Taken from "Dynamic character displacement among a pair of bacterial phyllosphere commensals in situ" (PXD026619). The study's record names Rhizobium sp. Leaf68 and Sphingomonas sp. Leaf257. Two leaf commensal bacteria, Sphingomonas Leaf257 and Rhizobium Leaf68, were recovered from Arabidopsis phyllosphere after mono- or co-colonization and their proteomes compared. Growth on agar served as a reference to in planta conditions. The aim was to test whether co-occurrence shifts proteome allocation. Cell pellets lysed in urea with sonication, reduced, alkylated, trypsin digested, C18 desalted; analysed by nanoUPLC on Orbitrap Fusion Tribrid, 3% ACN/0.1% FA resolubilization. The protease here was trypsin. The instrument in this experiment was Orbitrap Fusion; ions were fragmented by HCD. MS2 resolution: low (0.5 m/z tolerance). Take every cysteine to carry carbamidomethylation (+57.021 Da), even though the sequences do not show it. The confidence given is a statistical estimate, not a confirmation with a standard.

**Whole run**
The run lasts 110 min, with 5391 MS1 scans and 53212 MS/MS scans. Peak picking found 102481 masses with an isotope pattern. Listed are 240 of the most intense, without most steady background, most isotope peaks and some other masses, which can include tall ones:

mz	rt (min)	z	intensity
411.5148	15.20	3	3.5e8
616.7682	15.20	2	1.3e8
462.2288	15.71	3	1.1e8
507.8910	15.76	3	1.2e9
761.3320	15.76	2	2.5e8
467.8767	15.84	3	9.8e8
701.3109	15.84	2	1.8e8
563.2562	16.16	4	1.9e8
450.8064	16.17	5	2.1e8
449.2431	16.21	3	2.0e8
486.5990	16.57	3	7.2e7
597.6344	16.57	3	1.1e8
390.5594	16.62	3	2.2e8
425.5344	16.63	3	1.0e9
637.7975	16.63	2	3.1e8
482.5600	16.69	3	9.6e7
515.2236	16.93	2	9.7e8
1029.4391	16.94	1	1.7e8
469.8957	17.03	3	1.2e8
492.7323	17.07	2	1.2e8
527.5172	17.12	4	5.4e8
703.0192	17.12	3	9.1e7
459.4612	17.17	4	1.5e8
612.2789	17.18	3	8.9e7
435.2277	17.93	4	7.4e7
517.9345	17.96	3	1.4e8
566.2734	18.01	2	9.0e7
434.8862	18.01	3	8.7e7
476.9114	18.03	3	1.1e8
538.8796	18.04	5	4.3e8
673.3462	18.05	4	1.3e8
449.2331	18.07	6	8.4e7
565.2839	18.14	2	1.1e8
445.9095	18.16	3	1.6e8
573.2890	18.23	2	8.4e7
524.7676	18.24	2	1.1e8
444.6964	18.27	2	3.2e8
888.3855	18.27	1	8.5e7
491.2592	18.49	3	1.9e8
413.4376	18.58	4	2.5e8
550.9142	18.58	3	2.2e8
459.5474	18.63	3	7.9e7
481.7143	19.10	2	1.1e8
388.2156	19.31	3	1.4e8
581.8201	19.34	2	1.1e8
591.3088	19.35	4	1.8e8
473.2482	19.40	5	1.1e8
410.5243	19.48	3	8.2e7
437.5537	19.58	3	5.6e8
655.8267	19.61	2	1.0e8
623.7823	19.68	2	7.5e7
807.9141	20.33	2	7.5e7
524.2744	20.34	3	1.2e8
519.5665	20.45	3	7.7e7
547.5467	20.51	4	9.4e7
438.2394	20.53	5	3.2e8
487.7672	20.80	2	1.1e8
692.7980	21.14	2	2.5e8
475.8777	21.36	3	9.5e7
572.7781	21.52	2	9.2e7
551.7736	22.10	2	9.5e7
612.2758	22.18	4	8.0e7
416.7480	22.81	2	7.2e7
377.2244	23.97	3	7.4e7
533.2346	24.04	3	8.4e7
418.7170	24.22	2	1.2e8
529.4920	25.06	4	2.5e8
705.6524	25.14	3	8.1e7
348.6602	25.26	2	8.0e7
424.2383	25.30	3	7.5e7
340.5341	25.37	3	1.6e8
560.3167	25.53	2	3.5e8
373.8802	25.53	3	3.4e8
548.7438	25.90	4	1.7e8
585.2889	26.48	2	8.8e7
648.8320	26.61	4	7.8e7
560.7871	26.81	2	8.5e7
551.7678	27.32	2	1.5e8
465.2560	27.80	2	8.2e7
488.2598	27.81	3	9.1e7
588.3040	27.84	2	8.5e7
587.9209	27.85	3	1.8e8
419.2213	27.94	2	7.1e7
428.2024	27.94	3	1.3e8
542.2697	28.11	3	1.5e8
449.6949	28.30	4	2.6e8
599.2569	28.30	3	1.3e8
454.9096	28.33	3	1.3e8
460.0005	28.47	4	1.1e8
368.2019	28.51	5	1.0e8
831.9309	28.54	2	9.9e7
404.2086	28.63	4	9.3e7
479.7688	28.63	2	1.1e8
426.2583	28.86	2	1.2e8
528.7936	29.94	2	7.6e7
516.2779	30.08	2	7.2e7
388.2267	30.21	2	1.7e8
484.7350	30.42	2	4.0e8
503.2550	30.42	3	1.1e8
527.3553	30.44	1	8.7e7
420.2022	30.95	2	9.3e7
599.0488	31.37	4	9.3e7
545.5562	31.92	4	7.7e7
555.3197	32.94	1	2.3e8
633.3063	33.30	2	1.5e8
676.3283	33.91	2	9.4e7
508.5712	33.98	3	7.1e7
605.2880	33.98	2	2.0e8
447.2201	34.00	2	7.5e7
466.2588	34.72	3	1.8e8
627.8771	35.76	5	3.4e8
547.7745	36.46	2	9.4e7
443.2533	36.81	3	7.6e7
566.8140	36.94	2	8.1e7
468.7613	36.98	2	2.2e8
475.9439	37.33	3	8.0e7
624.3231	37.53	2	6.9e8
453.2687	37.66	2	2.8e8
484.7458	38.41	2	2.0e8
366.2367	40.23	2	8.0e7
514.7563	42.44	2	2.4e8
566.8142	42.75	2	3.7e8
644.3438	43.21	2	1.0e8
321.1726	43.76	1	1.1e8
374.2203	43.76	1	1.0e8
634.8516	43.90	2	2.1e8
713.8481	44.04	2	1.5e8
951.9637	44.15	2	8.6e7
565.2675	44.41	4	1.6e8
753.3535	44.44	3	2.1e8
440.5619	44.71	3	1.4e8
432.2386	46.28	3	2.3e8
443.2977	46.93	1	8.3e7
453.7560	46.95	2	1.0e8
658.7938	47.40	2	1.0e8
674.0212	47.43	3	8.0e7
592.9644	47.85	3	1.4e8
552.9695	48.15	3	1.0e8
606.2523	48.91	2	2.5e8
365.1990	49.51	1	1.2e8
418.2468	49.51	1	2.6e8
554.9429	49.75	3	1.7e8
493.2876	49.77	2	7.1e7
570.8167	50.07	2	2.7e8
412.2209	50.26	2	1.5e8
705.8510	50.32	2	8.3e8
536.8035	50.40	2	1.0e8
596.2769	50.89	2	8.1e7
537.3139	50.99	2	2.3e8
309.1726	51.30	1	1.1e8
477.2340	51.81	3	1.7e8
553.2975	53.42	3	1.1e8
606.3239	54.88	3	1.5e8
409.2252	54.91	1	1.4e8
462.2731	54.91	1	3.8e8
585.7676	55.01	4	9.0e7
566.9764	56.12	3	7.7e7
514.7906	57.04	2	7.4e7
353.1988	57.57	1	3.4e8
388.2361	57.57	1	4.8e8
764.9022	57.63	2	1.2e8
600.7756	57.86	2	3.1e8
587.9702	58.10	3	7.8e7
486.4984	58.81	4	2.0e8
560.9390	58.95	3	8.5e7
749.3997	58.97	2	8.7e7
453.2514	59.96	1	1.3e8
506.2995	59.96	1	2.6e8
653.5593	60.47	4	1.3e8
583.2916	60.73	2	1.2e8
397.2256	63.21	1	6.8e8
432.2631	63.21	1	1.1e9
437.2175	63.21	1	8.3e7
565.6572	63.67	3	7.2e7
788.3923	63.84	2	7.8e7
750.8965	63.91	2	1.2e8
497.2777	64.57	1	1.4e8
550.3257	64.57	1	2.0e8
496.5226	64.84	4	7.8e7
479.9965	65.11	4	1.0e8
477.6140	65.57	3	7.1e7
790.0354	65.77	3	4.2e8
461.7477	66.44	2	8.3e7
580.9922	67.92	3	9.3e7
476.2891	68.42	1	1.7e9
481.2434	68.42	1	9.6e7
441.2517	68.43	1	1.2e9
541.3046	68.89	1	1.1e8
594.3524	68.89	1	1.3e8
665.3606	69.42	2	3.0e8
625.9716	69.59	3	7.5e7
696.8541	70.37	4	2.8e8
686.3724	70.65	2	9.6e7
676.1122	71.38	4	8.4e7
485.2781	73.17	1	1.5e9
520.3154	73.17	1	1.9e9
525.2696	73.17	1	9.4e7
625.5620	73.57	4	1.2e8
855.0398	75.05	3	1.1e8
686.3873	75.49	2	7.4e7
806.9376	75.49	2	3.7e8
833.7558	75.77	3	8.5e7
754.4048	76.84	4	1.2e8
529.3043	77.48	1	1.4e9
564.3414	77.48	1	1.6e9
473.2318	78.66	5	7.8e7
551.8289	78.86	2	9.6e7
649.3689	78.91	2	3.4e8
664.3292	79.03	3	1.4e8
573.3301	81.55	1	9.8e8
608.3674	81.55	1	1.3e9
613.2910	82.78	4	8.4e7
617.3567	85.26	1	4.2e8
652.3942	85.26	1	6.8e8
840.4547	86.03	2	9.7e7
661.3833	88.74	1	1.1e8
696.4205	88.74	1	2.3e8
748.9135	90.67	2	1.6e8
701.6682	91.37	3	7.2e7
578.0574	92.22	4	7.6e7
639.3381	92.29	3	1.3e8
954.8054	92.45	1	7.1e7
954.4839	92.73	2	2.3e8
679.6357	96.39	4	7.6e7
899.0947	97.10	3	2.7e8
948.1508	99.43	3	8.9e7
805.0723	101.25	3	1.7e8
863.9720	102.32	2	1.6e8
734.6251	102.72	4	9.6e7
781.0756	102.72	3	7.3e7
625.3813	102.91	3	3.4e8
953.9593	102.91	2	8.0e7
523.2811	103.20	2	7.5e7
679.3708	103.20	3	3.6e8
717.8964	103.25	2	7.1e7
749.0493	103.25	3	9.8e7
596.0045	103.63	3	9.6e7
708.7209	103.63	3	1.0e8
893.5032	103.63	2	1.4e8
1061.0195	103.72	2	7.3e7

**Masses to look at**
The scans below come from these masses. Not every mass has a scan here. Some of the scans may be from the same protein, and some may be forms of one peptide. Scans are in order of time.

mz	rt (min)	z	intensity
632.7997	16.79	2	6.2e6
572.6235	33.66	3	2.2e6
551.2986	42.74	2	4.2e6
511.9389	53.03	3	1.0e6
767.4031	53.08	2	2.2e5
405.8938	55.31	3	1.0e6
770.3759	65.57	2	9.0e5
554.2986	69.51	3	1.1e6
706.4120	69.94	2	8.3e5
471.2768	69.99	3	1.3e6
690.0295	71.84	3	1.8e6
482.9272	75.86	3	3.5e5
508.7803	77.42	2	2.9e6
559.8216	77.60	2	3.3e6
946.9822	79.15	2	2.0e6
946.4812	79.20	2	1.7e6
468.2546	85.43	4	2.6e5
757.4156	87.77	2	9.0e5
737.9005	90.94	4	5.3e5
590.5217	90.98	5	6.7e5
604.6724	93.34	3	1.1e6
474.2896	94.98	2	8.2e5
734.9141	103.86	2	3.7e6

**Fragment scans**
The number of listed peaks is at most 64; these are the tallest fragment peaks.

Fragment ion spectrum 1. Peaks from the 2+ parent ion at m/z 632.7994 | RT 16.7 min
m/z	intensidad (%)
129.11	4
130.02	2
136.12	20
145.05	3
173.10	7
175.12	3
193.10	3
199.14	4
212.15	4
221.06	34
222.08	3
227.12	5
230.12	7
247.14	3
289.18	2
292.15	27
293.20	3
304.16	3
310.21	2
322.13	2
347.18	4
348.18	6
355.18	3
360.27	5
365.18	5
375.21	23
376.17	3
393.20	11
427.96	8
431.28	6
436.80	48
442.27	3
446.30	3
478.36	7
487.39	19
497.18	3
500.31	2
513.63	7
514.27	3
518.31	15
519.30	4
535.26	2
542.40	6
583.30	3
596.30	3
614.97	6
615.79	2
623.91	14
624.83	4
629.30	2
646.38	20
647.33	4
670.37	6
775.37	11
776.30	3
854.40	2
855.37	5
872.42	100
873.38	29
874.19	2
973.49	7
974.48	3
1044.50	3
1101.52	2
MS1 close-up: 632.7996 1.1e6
Fragment ions:
| m/z | ion |
|---|---|
| 175.12 | y1+ |
| 193.10 | a2+ |
| 221.06 | b2+ |
| 289.18 | y2+ |
| 292.15 | b3+ |
| 360.27 | y3+ |
| 365.18 | a4+ |
| 375.21 | b4-H2O+ |
| 393.20 | b4+ |
| 431.28 | y4+ |
| 436.80 | y8++ |
| 487.39 | y9++ |
| 500.31 | y5-H2O+ |
| 518.31 | y5+ |
| 519.30 | y5+ 13C |
| 623.91 | precursor-H2O++ |
| 629.30 | y6-NH3+ |
| 646.38 | y6+ |
| 647.33 | y6+ 13C |
| 775.37 | y7+ |
| 776.30 | y7+ 13C |
| 854.40 | y8-H2O+ |
| 855.37 | y8-NH3+ |
| 872.42 | y8+ |
| 873.38 | y8+ 13C |
| 973.49 | y9+ |
| 974.48 | y9+ 13C |
| 1044.50 | y10+ |
| 1101.52 | y11+ |
Proposed sequence: YGATPEQSAANR
Chance of being right: 0.99
From: DsbA family oxidoreductase (HKX05_11715, A0A7Y7UQM1, Sphingomonas sanguinis)

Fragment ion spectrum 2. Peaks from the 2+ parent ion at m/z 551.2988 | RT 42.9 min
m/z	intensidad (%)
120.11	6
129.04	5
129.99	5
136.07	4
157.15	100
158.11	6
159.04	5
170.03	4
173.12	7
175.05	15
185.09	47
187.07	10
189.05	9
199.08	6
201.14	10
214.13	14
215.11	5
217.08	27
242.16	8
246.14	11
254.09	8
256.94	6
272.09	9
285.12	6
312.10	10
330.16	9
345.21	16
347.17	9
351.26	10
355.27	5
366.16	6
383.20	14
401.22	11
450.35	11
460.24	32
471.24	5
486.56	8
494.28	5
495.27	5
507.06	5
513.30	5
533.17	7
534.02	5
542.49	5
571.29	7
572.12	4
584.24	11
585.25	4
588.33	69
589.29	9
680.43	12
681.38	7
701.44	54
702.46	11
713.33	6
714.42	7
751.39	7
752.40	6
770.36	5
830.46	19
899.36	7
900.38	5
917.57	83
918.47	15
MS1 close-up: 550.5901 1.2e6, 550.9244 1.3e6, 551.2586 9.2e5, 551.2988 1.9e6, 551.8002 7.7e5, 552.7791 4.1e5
Fragment ions:
| m/z | ion |
|---|---|
| 157.15 | a2+ |
| 175.05 | y1+ |
| 185.09 | b2+ |
| 246.14 | y2+ |
| 254.09 | b3-H2O+ |
| 272.09 | b3+ |
| 345.21 | y3+ |
| 351.26 | y6++ |
| 383.20 | b4-H2O+ |
| 401.22 | b4+ |
| 450.35 | y8-H2O++ |
| 460.24 | y4+ |
| 542.49 | precursor-H2O++ |
| 571.29 | y5-NH3+ |
| 588.33 | y5+ |
| 589.29 | y5+ 13C |
| 701.44 | y6+ |
| 702.46 | y6+ 13C |
| 830.46 | y7+ |
| 917.57 | y8+ |
| 918.47 | y8+ 13C |
Proposed sequence: ALSEIQDVAR
Chance of being right: 0.99
From: Patatin-like phospholipase family protein (N4G62_05615, A0ABU5LNJ3, Sphingomonas sanguinis)

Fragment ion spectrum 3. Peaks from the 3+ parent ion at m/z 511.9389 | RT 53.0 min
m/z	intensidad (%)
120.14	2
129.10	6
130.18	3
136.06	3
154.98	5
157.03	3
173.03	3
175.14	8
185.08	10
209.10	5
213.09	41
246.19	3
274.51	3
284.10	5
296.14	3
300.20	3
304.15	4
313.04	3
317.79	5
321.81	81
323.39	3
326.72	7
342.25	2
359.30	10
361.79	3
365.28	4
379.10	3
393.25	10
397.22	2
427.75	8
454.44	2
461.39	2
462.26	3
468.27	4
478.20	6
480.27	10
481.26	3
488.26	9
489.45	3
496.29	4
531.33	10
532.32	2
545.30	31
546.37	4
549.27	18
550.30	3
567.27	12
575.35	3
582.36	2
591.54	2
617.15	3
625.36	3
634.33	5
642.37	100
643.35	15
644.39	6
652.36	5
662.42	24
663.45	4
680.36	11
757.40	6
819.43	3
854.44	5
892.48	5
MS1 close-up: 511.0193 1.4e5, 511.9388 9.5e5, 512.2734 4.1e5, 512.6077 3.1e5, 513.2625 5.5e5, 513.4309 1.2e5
Fragment ions:
| m/z | ion |
|---|---|
| 175.14 | y1+ |
| 185.08 | b2+ |
| 246.19 | y2+ |
| 304.15 | b3-H2O+ |
| 321.81 | y6++ |
| 342.25 | y3-NH3+ |
| 359.30 | y3+ |
| 393.25 | b4+ |
| 427.75 | y8++ |
| 462.26 | b5-H2O+ |
| 480.27 | b5+ |
| 481.26 | b5+ 13C |
| 488.26 | y4+ |
| 489.45 | y4+ 13C |
| 545.30 | y5+ |
| 546.37 | y5+ 13C |
| 549.27 | b6-H2O+ |
| 550.30 | b6-H2O+ 13C |
| 567.27 | b6+ |
| 625.36 | y6-NH3+ |
| 642.37 | y6+ |
| 643.35 | y6+ 13C |
| 662.42 | b7-H2O+ |
| 663.45 | b7-H2O+ 13C |
| 680.36 | b7+ or b14++ |
| 757.40 | y7+ |
| 854.44 | y8+ |
| 892.48 | b9+ |
Proposed sequence: AIHASSLPDPGELAR
Chance of being right: 0.99
From: DNA polymerase III subunit gamma/tau (dnaX, A0ABU5LRI1, Sphingomonas sanguinis)

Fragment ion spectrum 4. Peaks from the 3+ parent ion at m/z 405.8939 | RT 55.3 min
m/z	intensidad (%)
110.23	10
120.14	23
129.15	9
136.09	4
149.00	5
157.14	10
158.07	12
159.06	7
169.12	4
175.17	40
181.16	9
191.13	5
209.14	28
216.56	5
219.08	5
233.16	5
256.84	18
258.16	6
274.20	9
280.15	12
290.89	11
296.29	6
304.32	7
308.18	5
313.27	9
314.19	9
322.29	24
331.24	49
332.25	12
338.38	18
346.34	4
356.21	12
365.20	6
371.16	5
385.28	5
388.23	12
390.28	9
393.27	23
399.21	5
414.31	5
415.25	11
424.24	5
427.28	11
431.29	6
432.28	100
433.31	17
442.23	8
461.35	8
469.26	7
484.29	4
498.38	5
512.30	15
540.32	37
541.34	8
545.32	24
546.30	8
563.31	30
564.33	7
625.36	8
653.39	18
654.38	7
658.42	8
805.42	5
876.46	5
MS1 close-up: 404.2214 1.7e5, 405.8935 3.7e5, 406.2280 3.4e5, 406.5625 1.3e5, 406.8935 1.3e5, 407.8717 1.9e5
Fragment ions:
| m/z | ion |
|---|---|
| 110.23 | Imm-H |
| 120.14 | Imm-F |
| 157.14 | a2+ or y1-H2O+ |
| 158.07 | y1-NH3+ |
| 175.17 | y1+ |
| 274.20 | y2+ |
| 313.27 | y3-H2O+ |
| 322.29 | b3+ |
| 331.24 | y3+ |
| 393.27 | b4+ |
| 414.31 | y4-H2O+ |
| 415.25 | y4-NH3+ |
| 432.28 | y4+ |
| 433.31 | y4+ 13C |
| 512.30 | b10-H2O++ or a5+ |
| 540.32 | b5+ |
| 541.34 | b5+ 13C |
| 545.32 | y5-H2O+ |
| 563.31 | y5+ |
| 564.33 | y5+ 13C |
| 653.39 | b6+ |
| 654.38 | b6+ 13C |
| 658.42 | y6-H2O+ |
| 805.42 | y7-H2O+ |
| 876.46 | y8-H2O+ |
Proposed sequence: LAHAFLMTGVR
Chance of being right: 0.99
From: DNA polymerase III subunit gamma/tau (dnaX, A0ABU5LRI1, Sphingomonas sanguinis)

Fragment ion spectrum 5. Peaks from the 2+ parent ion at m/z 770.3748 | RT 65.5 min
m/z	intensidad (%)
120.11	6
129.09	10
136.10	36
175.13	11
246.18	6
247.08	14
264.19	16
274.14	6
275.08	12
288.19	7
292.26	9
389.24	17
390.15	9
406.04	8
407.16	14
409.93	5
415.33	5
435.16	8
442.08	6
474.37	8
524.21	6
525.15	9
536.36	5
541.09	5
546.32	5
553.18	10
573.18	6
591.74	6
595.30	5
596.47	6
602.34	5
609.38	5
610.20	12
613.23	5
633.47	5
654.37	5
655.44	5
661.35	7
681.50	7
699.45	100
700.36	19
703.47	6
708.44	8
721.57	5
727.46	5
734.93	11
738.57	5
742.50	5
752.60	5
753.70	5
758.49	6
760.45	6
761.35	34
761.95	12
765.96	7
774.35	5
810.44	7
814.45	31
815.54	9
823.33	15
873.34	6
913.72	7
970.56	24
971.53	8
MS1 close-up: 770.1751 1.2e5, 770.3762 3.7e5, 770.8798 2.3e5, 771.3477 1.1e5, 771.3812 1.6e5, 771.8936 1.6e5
Fragment ions:
| m/z | ion |
|---|---|
| 136.10 | Imm-Y |
| 175.13 | y1+ |
| 264.19 | a2+ |
| 274.14 | b2-H2O+ |
| 275.08 | b2-NH3+ |
| 288.19 | y2+ |
| 292.26 | b2+ |
| 389.24 | b3-H2O+ |
| 407.16 | b3+ |
| 474.37 | y4+ |
| 553.18 | b4-NH3+ |
| 602.34 | y5+ |
| 609.38 | b5-H2O+ |
| 610.20 | b5-NH3+ |
| 681.50 | y6-H2O+ |
| 699.45 | y6+ |
| 700.36 | y6+ 13C |
| 761.35 | precursor-H2O++ |
| 814.45 | y7+ |
| 815.54 | y7+ 13C |
| 823.33 | b7-H2O+ |
| 970.56 | y9+ |
| 971.53 | y9+ 13C |
Proposed sequence: QYDYGVDPQSVLR
Chance of being right: 0.99
From: DNA polymerase III subunit gamma/tau (dnaX, A0ABU5LRI1, Sphingomonas sanguinis)

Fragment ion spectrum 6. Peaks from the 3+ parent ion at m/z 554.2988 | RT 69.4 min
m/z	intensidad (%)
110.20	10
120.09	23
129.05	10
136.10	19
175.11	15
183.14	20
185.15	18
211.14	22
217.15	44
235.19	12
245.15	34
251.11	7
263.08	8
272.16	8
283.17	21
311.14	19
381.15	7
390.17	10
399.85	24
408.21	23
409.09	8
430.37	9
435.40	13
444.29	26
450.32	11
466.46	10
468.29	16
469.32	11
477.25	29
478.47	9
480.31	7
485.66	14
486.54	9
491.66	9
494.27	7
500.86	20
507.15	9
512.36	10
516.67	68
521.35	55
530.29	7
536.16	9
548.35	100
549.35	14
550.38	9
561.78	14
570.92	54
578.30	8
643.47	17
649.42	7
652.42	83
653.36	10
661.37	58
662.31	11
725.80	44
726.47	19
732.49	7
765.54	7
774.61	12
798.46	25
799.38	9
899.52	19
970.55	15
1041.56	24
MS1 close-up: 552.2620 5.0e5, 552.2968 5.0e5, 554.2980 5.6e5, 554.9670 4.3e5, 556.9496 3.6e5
Fragment ions:
| m/z | ion |
|---|---|
| 110.20 | Imm-H |
| 120.09 | Imm-F |
| 136.10 | Imm-Y |
| 175.11 | y1+ |
| 183.14 | a2+ |
| 211.14 | b2+ |
| 381.15 | y12+++ |
| 390.17 | y4+ |
| 399.85 | y8++ |
| 450.32 | y9++ |
| 477.25 | y5+ |
| 485.66 | y10++ |
| 500.86 | b9++ |
| 516.67 | y15+++ |
| 521.35 | y11++ or b4+ |
| 530.29 | y6-H2O+ |
| 548.35 | y6+ |
| 549.35 | y6+ 13C |
| 570.92 | y12++ |
| 643.47 | y13-H2O++ or y7-H2O+ |
| 652.42 | y13++ |
| 661.37 | y7+ |
| 662.31 | y7+ 13C |
| 725.80 | y14++ |
| 765.54 | y15-H2O++ |
| 774.61 | y15++ |
| 798.46 | y8+ |
| 799.38 | y8+ 13C |
| 899.52 | y9+ |
| 970.55 | y10+ |
| 1041.56 | y11+ |
Proposed sequence: LPFYVAATHIASGSAR
Chance of being right: 0.99
From: Patatin-like phospholipase family protein (N4G62_05615, A0ABU5LNJ3, Sphingomonas sanguinis)

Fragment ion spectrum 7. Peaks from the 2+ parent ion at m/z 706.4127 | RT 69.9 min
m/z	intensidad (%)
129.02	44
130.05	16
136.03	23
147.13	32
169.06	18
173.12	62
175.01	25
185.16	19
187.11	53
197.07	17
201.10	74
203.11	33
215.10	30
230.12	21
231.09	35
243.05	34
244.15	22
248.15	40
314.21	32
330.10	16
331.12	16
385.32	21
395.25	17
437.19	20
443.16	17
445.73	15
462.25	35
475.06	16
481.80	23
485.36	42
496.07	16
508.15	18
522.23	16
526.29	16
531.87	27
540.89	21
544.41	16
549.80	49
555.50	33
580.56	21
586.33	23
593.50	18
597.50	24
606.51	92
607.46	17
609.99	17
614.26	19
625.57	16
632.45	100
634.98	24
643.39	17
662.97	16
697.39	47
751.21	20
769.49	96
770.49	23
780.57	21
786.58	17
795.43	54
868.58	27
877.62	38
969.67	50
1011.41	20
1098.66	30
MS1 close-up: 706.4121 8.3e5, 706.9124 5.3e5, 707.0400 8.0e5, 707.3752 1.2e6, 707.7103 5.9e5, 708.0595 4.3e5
Fragment ions:
| m/z | ion |
|---|---|
| 147.13 | y1+ |
| 173.12 | a2+ |
| 201.10 | b2+ |
| 248.15 | y2+ |
| 314.21 | b3+ |
| 385.32 | y7++ |
| 443.16 | b4+ |
| 462.25 | y4+ |
| 485.36 | y9++ |
| 526.29 | b5-H2O+ |
| 544.41 | b5+ |
| 549.80 | y10++ |
| 606.51 | y11++ |
| 632.45 | y6+ |
| 643.39 | b6+ |
| 662.97 | y12++ |
| 697.39 | precursor-H2O++ |
| 769.49 | y7+ |
| 770.49 | y7+ 13C |
| 780.57 | b7+ |
| 868.58 | y8+ |
| 969.67 | y9+ |
| 1098.66 | y10+ |
Proposed sequence: SLLETVHGITLTK
Chance of being right: 0.99
From: DNA polymerase III subunit gamma/tau (dnaX, A0ABU5LRI1, Sphingomonas sanguinis)

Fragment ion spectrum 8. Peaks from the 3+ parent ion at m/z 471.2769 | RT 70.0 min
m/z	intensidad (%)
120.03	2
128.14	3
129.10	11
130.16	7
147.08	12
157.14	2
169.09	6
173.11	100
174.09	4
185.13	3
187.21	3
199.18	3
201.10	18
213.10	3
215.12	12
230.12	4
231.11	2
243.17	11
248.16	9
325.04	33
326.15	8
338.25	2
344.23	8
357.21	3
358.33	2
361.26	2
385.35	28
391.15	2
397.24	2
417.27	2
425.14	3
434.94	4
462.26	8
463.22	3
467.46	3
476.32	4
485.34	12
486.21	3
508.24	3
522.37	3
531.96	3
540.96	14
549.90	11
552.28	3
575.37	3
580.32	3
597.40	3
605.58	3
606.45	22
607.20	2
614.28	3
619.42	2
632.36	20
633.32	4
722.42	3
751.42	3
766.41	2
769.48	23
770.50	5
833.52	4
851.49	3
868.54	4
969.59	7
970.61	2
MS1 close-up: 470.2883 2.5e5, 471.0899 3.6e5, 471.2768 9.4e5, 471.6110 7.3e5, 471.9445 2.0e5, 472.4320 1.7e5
Same neutral mass as scan 7, in a different charge state and at about the same time. Recurring here: that scan's y6+, y7+, y7++, y8+, y9+, y9++, y10++ and y11++.
Fragment ions:
| m/z | ion |
|---|---|
| 129.10 | y1-H2O+ |
| 147.08 | y1+ |
| 173.11 | a2+ |
| 201.10 | b2+ |
| 230.12 | y2-H2O+ |
| 248.16 | y2+ |
| 344.23 | y3-NH3+ |
| 361.26 | y3+ |
| 385.35 | y7++ |
| 434.94 | y8++ |
| 462.26 | y4+ |
| 463.22 | y4+ 13C |
| 485.34 | y9++ |
| 540.96 | y10-H2O++ |
| 549.90 | y10++ |
| 575.37 | y5+ |
| 606.45 | y11++ |
| 632.36 | y6+ |
| 751.42 | y7-H2O+ |
| 769.48 | y7+ |
| 770.50 | y7+ 13C |
| 868.54 | y8+ |
| 969.59 | y9+ |
| 970.61 | y9+ 13C |
Proposed sequence: SLLETVHGITLTK
Chance of being right: 0.99
From: DNA polymerase III subunit gamma/tau (dnaX, A0ABU5LRI1, Sphingomonas sanguinis)

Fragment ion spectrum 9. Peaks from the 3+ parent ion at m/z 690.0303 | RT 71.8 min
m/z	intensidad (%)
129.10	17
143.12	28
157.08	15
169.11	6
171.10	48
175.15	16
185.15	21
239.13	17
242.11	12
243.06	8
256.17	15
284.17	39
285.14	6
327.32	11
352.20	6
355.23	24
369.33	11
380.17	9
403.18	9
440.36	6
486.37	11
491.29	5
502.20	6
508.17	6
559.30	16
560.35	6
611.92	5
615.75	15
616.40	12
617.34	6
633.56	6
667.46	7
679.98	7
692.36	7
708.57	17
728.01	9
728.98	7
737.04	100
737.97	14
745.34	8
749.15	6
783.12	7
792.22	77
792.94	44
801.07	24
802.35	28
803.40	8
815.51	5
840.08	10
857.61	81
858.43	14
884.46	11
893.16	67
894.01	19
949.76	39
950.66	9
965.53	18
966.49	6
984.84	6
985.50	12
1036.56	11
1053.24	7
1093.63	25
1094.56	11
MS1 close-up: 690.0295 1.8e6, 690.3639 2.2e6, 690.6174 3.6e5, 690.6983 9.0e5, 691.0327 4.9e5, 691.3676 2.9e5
Fragment ions:
| m/z | ion |
|---|---|
| 143.12 | a2+ |
| 157.08 | y1-H2O+ |
| 171.10 | b2+ |
| 175.15 | y1+ |
| 256.17 | a3+ |
| 284.17 | b3+ |
| 327.32 | b7++ or a4+ |
| 355.23 | b4+ |
| 403.18 | y3+ |
| 440.36 | a5+ |
| 502.20 | y4+ |
| 559.30 | y5+ |
| 560.35 | y5+ 13C |
| 615.75 | y11++ |
| 679.98 | y13++ |
| 692.36 | b8-H2O+ |
| 708.57 | y14++ |
| 728.01 | y15-H2O++ |
| 737.04 | y15++ |
| 745.34 | y6+ |
| 801.07 | y16++ |
| 802.35 | y7+ |
| 803.40 | y7+ 13C |
| 857.61 | y17++ |
| 893.16 | y18++ |
| 949.76 | y19++ |
| 965.53 | y8+ |
| 966.49 | y8+ 13C |
| 985.50 | y20++ |
| 1036.56 | y9+ |
| 1093.63 | y10+ |
| 1094.56 | y10+ 13C |
Proposed sequence: VALALQGGGAHGAYGWGVVER
Chance of being right: 0.99
From: Patatin-like phospholipase family protein (N4G62_05615, A0ABU5LNJ3, Sphingomonas sanguinis)

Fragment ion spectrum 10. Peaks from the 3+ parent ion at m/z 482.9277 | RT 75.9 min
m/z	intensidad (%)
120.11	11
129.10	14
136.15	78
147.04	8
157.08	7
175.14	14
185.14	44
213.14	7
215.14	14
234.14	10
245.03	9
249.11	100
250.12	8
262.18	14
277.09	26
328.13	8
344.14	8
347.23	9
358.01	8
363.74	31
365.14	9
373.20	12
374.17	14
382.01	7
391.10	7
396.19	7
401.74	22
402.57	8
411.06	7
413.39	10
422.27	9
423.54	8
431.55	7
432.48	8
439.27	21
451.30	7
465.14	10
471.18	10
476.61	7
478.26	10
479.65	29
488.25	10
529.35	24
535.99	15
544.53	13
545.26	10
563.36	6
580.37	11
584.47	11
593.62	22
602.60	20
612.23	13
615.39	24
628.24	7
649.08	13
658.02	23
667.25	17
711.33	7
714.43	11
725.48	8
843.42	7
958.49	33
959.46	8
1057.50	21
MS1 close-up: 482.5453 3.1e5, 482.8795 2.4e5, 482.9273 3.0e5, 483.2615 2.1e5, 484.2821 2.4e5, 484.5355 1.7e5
Fragment ions:
| m/z | ion |
|---|---|
| 129.10 | y1-H2O+ |
| 136.15 | Imm-Y |
| 147.04 | y1+ |
| 234.14 | y2+ |
| 249.11 | a2+ |
| 277.09 | b2+ |
| 347.23 | y3+ |
| 358.01 | y6++ |
| 391.10 | y10+++ |
| 413.39 | y7-H2O++ |
| 422.27 | y7++ |
| 478.26 | y4+ |
| 479.65 | y8++ |
| 529.35 | y9++ |
| 615.39 | y5+ |
| 667.25 | y11++ |
| 714.43 | y6+ |
| 843.42 | y7+ |
| 958.49 | y8+ |
| 959.46 | y8+ 13C |
| 1057.50 | y9+ |
Proposed sequence: IYIVDEVHMLSK
Chance of being right: 0.99
From: DNA polymerase III subunit gamma/tau (dnaX, A0ABU5LRI1, Sphingomonas sanguinis)

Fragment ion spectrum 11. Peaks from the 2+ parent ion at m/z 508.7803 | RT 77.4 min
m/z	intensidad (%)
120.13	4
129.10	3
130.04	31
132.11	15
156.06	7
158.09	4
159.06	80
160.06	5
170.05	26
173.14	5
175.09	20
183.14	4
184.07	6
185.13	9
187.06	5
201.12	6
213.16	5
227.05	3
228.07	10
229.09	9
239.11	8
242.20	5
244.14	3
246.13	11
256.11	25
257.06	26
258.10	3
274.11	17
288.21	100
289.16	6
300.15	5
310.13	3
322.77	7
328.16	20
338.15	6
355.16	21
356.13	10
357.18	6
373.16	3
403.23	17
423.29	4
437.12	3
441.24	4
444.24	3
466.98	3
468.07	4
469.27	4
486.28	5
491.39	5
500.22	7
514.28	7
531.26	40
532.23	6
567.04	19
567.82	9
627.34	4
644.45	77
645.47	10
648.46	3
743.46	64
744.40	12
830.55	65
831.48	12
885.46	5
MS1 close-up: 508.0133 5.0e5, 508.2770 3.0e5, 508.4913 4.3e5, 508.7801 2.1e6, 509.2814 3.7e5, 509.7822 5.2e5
Fragment ions:
| m/z | ion |
|---|---|
| 158.09 | y1-NH3+ |
| 175.09 | y1+ |
| 246.13 | a2+ |
| 256.11 | b2-H2O+ |
| 257.06 | b2-NH3+ or y4-H2O++ |
| 274.11 | b2+ |
| 288.21 | y2+ |
| 322.77 | y5++ |
| 355.16 | b3-H2O+ |
| 373.16 | b3+ |
| 403.23 | y3+ |
| 486.28 | b4+ |
| 514.28 | y4-NH3+ |
| 531.26 | y4+ |
| 532.23 | y4+ 13C |
| 627.34 | y5-NH3+ |
| 644.45 | y5+ |
| 645.47 | y5+ 13C |
| 743.46 | y6+ |
| 744.40 | y6+ 13C |
| 830.55 | y7+ |
| 831.48 | y7+ 13C |
Proposed sequence: WSVLQDLR
Chance of being right: 0.99
From: Patatin-like phospholipase family protein (N4G62_05615, A0ABU5LNJ3, Sphingomonas sanguinis)

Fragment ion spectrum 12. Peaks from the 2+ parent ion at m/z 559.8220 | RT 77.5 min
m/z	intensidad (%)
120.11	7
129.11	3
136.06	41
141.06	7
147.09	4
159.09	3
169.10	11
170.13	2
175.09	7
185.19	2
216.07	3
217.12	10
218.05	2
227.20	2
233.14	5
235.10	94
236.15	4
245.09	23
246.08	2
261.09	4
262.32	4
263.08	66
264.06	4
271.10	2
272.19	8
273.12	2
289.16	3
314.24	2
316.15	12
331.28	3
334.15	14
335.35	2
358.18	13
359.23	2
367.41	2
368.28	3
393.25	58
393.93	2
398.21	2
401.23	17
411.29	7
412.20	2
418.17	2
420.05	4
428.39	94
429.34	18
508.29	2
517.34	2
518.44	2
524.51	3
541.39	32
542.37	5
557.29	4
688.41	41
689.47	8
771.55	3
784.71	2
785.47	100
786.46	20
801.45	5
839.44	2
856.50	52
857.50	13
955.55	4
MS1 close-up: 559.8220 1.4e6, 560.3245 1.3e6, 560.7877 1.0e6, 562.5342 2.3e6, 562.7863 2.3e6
Fragment ions:
| m/z | ion |
|---|---|
| 120.11 | Imm-F |
| 175.09 | y1+ |
| 235.10 | a2+ |
| 245.09 | b2-H2O+ |
| 263.08 | b2+ |
| 314.24 | y3-NH3+ |
| 316.15 | b3-H2O+ |
| 331.28 | y3+ |
| 334.15 | b3+ |
| 393.25 | y7++ |
| 411.29 | y4-NH3+ |
| 412.20 | y4-NH3+ 13C |
| 428.39 | y4+ |
| 429.34 | y4+ 13C |
| 541.39 | y5+ |
| 542.37 | y5+ 13C |
| 688.41 | y6+ |
| 689.47 | y6+ 13C |
| 785.47 | y7+ |
| 786.46 | y7+ 13C |
| 839.44 | y8-NH3+ |
| 856.50 | y8+ |
| 857.50 | y8+ 13C |
| 955.55 | y9+ |
Proposed sequence: YVAPFLPGVR
Chance of being right: 0.99
From: Patatin-like phospholipase family protein (N4G62_05615, A0ABU5LNJ3, Sphingomonas sanguinis)

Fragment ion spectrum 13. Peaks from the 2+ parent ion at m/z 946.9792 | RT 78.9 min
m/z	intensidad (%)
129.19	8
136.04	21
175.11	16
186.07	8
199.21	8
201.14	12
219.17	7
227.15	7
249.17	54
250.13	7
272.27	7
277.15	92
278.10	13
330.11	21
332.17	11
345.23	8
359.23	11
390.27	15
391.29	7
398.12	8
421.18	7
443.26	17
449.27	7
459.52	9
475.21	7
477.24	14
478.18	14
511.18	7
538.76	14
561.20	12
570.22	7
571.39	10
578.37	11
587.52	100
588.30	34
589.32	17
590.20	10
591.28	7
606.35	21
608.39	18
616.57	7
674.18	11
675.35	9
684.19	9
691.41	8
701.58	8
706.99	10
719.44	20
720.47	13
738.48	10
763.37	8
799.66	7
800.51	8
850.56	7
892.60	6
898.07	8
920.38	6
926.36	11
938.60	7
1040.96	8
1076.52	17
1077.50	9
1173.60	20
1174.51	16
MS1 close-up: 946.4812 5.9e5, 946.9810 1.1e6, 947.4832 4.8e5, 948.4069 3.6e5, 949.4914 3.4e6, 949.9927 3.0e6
Fragment ions:
| m/z | ion |
|---|---|
| 175.11 | y1+ |
| 249.17 | a2+ |
| 277.15 | b2+ |
| 359.23 | y3+ |
| 390.27 | b3+ |
| 449.27 | a4+ |
| 477.24 | b4+ |
| 538.76 | y9++ |
| 587.52 | y10++ |
| 591.28 | b6+ |
| 691.41 | a7+ |
| 719.44 | b7+ |
| 763.37 | y6+ |
| 850.56 | y7+ |
| 1076.52 | y9+ |
| 1077.50 | y9+ 13C |
| 1173.60 | y10+ |
| 1174.51 | y10+ 13C |
Proposed sequence: YLISGGQPPESFEQALR selected as M+1
Chance of being right: 0.98
From: DsbA family oxidoreductase (HKX05_11715, A0A7Y7UQM1, Sphingomonas sanguinis)

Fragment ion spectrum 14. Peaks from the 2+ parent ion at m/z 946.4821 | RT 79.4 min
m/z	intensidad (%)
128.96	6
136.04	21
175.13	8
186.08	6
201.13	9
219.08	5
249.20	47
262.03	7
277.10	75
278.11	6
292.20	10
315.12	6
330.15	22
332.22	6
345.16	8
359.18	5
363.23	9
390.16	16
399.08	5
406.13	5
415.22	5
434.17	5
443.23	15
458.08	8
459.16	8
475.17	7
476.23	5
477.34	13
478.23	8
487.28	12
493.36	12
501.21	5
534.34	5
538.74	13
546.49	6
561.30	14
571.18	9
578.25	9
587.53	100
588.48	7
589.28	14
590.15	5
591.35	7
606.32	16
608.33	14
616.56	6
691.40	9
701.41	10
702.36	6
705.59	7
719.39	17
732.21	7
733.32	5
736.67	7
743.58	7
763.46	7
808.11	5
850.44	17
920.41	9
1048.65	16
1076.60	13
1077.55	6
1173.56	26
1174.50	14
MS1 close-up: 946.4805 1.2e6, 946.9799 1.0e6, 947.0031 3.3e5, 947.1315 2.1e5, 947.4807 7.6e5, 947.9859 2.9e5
Fragment ions:
| m/z | ion |
|---|---|
| 175.13 | y1+ |
| 249.20 | a2+ |
| 277.10 | b2+ |
| 359.18 | y3+ |
| 390.16 | b3+ |
| 477.34 | b4+ |
| 487.28 | y4+ |
| 534.34 | b5+ |
| 538.74 | y9++ |
| 578.25 | y10-H2O++ |
| 587.53 | y10++ |
| 591.35 | b6+ |
| 691.40 | a7+ |
| 701.41 | b7-H2O+ |
| 719.39 | b7+ |
| 763.46 | y6+ |
| 850.44 | y7+ |
| 1076.60 | y9+ |
| 1077.55 | y9+ 13C |
| 1173.56 | y10+ |
| 1174.50 | y10+ 13C |
Proposed sequence: YLISGGQPPESFEQALR
Chance of being right: 0.99
From: DsbA family oxidoreductase (HKX05_11715, A0A7Y7UQM1, Sphingomonas sanguinis)

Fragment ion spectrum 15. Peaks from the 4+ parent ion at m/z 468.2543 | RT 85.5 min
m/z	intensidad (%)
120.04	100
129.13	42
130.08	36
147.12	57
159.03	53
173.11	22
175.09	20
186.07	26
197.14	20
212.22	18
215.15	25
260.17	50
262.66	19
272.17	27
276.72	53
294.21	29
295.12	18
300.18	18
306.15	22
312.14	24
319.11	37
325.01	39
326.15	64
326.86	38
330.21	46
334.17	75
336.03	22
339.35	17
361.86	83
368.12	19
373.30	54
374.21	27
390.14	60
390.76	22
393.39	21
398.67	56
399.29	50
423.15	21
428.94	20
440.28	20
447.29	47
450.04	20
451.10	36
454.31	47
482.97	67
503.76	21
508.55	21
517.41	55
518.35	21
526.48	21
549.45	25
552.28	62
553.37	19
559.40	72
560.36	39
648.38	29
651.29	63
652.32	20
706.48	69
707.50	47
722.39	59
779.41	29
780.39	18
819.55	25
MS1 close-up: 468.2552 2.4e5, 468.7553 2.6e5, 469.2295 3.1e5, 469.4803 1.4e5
Fragment ions:
| m/z | ion |
|---|---|
| 120.04 | Imm-F |
| 129.13 | a1+ or y1-H2O+ |
| 147.12 | y1+ |
| 159.03 | Imm-W |
| 212.22 | b3++ |
| 260.17 | y2+ |
| 276.72 | b4++ |
| 294.21 | b2+ |
| 326.15 | b5++ |
| 361.86 | b6++ |
| 373.30 | y3+ |
| 423.15 | b3+ |
| 454.31 | b8++ |
| 482.97 | b9++ |
| 526.48 | b10++ |
| 552.28 | b4+ |
| 553.37 | b4+ 13C |
| 559.40 | y4+ |
| 651.29 | b5+ |
| 652.32 | b5+ 13C |
| 706.48 | y5+ |
| 722.39 | b6+ |
| 779.41 | b7+ |
| 780.39 | b7+ 13C |
| 819.55 | y6+ |
Proposed sequence: RHEEVAGQGSLFWILK
Chance of being right: 0.99
From: DUF1489 domain-containing protein (N4G62_10115, A0ABU5LR13, Sphingomonas sanguinis)

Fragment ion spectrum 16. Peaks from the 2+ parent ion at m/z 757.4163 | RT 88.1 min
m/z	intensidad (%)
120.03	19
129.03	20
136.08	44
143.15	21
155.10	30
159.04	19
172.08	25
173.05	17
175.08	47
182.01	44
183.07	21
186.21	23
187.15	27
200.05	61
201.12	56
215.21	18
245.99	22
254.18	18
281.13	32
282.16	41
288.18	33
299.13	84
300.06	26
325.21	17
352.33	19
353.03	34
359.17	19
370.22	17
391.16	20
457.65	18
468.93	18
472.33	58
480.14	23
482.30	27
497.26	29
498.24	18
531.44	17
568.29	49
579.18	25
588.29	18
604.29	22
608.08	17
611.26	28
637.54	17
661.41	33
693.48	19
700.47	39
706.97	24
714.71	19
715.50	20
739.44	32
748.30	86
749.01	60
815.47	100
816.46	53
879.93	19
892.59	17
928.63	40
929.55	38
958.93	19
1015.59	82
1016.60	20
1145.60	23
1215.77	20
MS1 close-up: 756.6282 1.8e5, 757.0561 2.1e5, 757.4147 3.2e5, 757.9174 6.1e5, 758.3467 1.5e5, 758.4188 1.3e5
Fragment ions:
| m/z | ion |
|---|---|
| 172.08 | a2+ |
| 175.08 | y1+ |
| 182.01 | b2-H2O+ |
| 200.05 | b2+ |
| 281.13 | b3-H2O+ |
| 282.16 | b3-NH3+ |
| 299.13 | b3+ |
| 352.33 | b4-H2O+ |
| 359.17 | y3+ |
| 370.22 | b4+ |
| 472.33 | y4+ |
| 482.30 | b5-NH3+ |
| 568.29 | b6-H2O+ |
| 693.48 | y13++ |
| 700.47 | y6+ |
| 748.30 | precursor-H2O++ |
| 815.47 | y7+ |
| 816.46 | y7+ 13C |
| 928.63 | y8+ |
| 1015.59 | y9+ |
| 1016.60 | y9+ 13C |
| 1215.77 | y11+ |
Proposed sequence: QAVAESIDLDLLAR
Chance of being right: 0.99
From: Patatin-like phospholipase family protein (N4G62_05615, A0ABU5LNJ3, Sphingomonas sanguinis)

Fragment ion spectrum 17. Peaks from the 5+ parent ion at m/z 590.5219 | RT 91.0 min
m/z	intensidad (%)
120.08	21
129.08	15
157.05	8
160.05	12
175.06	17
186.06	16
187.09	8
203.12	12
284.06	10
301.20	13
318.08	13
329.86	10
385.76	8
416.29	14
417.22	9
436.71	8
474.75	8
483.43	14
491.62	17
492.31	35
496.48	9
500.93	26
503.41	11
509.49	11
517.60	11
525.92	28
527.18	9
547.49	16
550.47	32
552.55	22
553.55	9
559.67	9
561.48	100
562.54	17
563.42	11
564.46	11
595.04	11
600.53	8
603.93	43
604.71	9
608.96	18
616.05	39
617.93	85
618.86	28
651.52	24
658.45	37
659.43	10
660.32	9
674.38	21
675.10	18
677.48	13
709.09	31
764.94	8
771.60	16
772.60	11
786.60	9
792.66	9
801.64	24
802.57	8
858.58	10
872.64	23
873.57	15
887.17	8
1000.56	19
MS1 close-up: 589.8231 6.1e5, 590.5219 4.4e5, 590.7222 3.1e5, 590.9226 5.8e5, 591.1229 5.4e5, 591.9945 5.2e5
Fragment ions:
| m/z | ion |
|---|---|
| 120.08 | Imm-F |
| 175.06 | y1+ |
| 329.86 | y6++ |
| 416.29 | y3+ |
| 500.93 | y9++ |
| 525.92 | b8++ |
| 561.48 | b9++ |
| 616.05 | y11++ |
| 617.93 | b10++ |
| 651.52 | y12++ |
| 658.45 | y6+ |
| 659.43 | y6+ 13C |
| 674.38 | b11++ |
| 709.09 | y13++ |
| 771.60 | y7+ |
| 801.64 | y15++ |
| 872.64 | y8+ |
| 873.57 | y8+ 13C |
| 1000.56 | y9+ |
Proposed sequence: KYRPQTFEALIGQDAMVQTLGNAIKR
Chance of being right: 0.99
From: DNA polymerase III subunit gamma/tau (dnaX, A0ABU5LRI1, Sphingomonas sanguinis)

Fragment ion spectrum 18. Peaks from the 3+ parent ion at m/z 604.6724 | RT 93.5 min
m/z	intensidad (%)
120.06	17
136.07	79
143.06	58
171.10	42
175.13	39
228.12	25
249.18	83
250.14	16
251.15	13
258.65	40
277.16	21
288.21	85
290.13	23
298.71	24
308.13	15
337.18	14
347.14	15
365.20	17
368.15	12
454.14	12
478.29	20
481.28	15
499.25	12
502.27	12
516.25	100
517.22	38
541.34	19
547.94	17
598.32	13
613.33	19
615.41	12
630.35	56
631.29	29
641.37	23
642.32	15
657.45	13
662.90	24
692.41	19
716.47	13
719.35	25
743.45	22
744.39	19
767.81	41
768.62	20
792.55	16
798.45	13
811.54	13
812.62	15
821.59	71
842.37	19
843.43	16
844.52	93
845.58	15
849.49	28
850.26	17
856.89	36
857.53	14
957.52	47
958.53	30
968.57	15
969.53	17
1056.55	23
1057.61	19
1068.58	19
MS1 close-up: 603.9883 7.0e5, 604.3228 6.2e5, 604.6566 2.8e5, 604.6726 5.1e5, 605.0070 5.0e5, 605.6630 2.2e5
Fragment ions: none
Proposed sequence: unidentified

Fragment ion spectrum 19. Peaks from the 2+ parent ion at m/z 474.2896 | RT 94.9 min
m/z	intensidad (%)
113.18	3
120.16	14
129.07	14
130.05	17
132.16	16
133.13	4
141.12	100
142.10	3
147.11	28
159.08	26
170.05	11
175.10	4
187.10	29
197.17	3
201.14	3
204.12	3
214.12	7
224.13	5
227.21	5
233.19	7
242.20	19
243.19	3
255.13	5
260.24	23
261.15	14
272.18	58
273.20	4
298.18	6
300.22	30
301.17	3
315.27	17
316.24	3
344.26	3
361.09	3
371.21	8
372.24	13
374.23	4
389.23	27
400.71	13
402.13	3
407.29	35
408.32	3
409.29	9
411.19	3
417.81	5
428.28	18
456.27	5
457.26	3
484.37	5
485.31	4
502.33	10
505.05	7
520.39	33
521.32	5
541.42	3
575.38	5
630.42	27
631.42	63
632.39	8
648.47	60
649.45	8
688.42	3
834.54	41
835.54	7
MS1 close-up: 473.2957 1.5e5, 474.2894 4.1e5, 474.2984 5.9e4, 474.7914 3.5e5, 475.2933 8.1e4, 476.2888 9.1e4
Fragment ions:
| m/z | ion |
|---|---|
| 120.16 | Imm-F |
| 129.07 | y1-H2O+ |
| 130.05 | y1-NH3+ |
| 147.11 | y1+ |
| 159.08 | Imm-W |
| 242.20 | y2-H2O+ |
| 260.24 | y2+ |
| 272.18 | a2+ |
| 300.22 | b2+ |
| 389.23 | y3-H2O+ |
| 407.29 | y3+ |
| 408.32 | y3+ 13C |
| 411.19 | b3-NH3+ |
| 417.81 | y6++ |
| 428.28 | b3+ |
| 502.33 | y4-H2O+ |
| 520.39 | y4+ |
| 521.32 | y4+ 13C |
| 541.42 | b4+ |
| 630.42 | y5-H2O+ |
| 631.42 | y5-NH3+ |
| 632.39 | y5-NH3+ 13C |
| 648.47 | y5+ |
| 649.45 | y5+ 13C |
| 688.42 | b5+ |
| 834.54 | y6+ |
| 835.54 | y6+ 13C |
Proposed sequence: LWQLFLK
Chance of being right: 0.99
From: DNA polymerase III subunit gamma/tau (dnaX, A0ABU5LRI1, Sphingomonas sanguinis)

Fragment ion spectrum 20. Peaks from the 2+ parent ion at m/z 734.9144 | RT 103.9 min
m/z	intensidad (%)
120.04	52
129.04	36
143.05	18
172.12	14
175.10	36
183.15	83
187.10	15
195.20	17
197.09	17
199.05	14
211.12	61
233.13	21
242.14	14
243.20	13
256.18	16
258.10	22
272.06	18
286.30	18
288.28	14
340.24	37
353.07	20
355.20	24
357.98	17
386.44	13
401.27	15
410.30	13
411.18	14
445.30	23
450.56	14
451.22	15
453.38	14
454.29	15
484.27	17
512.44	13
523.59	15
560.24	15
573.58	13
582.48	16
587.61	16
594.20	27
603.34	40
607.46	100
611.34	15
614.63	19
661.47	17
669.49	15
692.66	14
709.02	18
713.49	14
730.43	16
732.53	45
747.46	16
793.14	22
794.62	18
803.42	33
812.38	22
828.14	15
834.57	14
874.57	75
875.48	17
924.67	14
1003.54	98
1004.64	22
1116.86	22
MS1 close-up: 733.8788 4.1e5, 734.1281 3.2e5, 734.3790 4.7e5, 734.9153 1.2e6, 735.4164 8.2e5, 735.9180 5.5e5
Fragment ions:
| m/z | ion |
|---|---|
| 143.05 | b2+ |
| 175.10 | y1+ |
| 256.18 | b3+ |
| 288.28 | y2+ |
| 353.07 | b4+ |
| 401.27 | y3+ |
| 454.29 | y4-H2O+ |
| 603.34 | y5+ |
| 607.46 | y11++ |
| 732.53 | y6+ |
| 803.42 | y7+ |
| 874.57 | y8+ |
| 875.48 | y8+ 13C |
| 1003.54 | y9+ |
| 1004.64 | y9+ 13C |
Proposed sequence: AALPIEAAEMALLR
Chance of being right: 0.99
From: DNA polymerase III subunit gamma/tau (dnaX, A0ABU5LRI1, Sphingomonas sanguinis)

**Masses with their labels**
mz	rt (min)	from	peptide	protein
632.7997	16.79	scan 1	YGATPEQSAANR	DsbA family oxidoreductase (A0A7Y7UQM1)
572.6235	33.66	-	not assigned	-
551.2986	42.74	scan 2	ALSEIQDVAR	Patatin-like phospholipase family protein (A0ABU5LNJ3)
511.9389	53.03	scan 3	AIHASSLPDPGELAR	dnaX
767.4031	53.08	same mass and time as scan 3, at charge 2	AIHASSLPDPGELAR	dnaX
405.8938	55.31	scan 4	LAHAFLMTGVR	dnaX
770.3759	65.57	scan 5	QYDYGVDPQSVLR	dnaX
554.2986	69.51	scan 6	LPFYVAATHIASGSAR	Patatin-like phospholipase family protein (A0ABU5LNJ3)
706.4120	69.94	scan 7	SLLETVHGITLTK	dnaX
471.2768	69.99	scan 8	SLLETVHGITLTK	dnaX
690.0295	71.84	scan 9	VALALQGGGAHGAYGWGVVER	Patatin-like phospholipase family protein (A0ABU5LNJ3)
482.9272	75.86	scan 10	IYIVDEVHMLSK	dnaX
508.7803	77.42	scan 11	WSVLQDLR	Patatin-like phospholipase family protein (A0ABU5LNJ3)
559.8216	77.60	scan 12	YVAPFLPGVR	Patatin-like phospholipase family protein (A0ABU5LNJ3)
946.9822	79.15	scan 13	YLISGGQPPESFEQALR selected as M+1	DsbA family oxidoreductase (A0A7Y7UQM1)
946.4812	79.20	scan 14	YLISGGQPPESFEQALR	DsbA family oxidoreductase (A0A7Y7UQM1)
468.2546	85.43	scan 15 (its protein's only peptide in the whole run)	RHEEVAGQGSLFWILK	DUF1489 domain-containing protein (A0ABU5LR13) (rests on one peptide)
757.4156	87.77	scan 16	QAVAESIDLDLLAR	Patatin-like phospholipase family protein (A0ABU5LNJ3)
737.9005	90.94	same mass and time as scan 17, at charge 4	KYRPQTFEALIGQDAMVQTLGNAIKR	dnaX
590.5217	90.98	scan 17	KYRPQTFEALIGQDAMVQTLGNAIKR	dnaX
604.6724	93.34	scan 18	not assigned	-
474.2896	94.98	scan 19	LWQLFLK	dnaX
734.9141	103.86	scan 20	AALPIEAAEMALLR	dnaX

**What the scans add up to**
- Scans 1, 13 and 14: 2 peptides of DsbA family oxidoreductase (HKX05_11715, A0A7Y7UQM1, Sphingomonas sanguinis). These scans cover residues 66-77 and 193-209 of its 215 residues.
- Scans 2, 6, 9, 11, 12 and 16: 6 peptides of Patatin-like phospholipase family protein (N4G62_05615, A0ABU5LNJ3, Sphingomonas sanguinis). These scans cover residues 15-35, 118-127, 134-147, 151-166, 261-270 and 309-316 of its 350 residues.
- Scans 3, 4, 5, 7, 8, 10, 17, 19 and 20: 8 peptides of DNA polymerase III subunit gamma/tau (dnaX, A0ABU5LRI1, Sphingomonas sanguinis). These scans cover residues 29-54, 57-67, 147-158, 299-324, 356-362 and 370-398 of its 563 residues.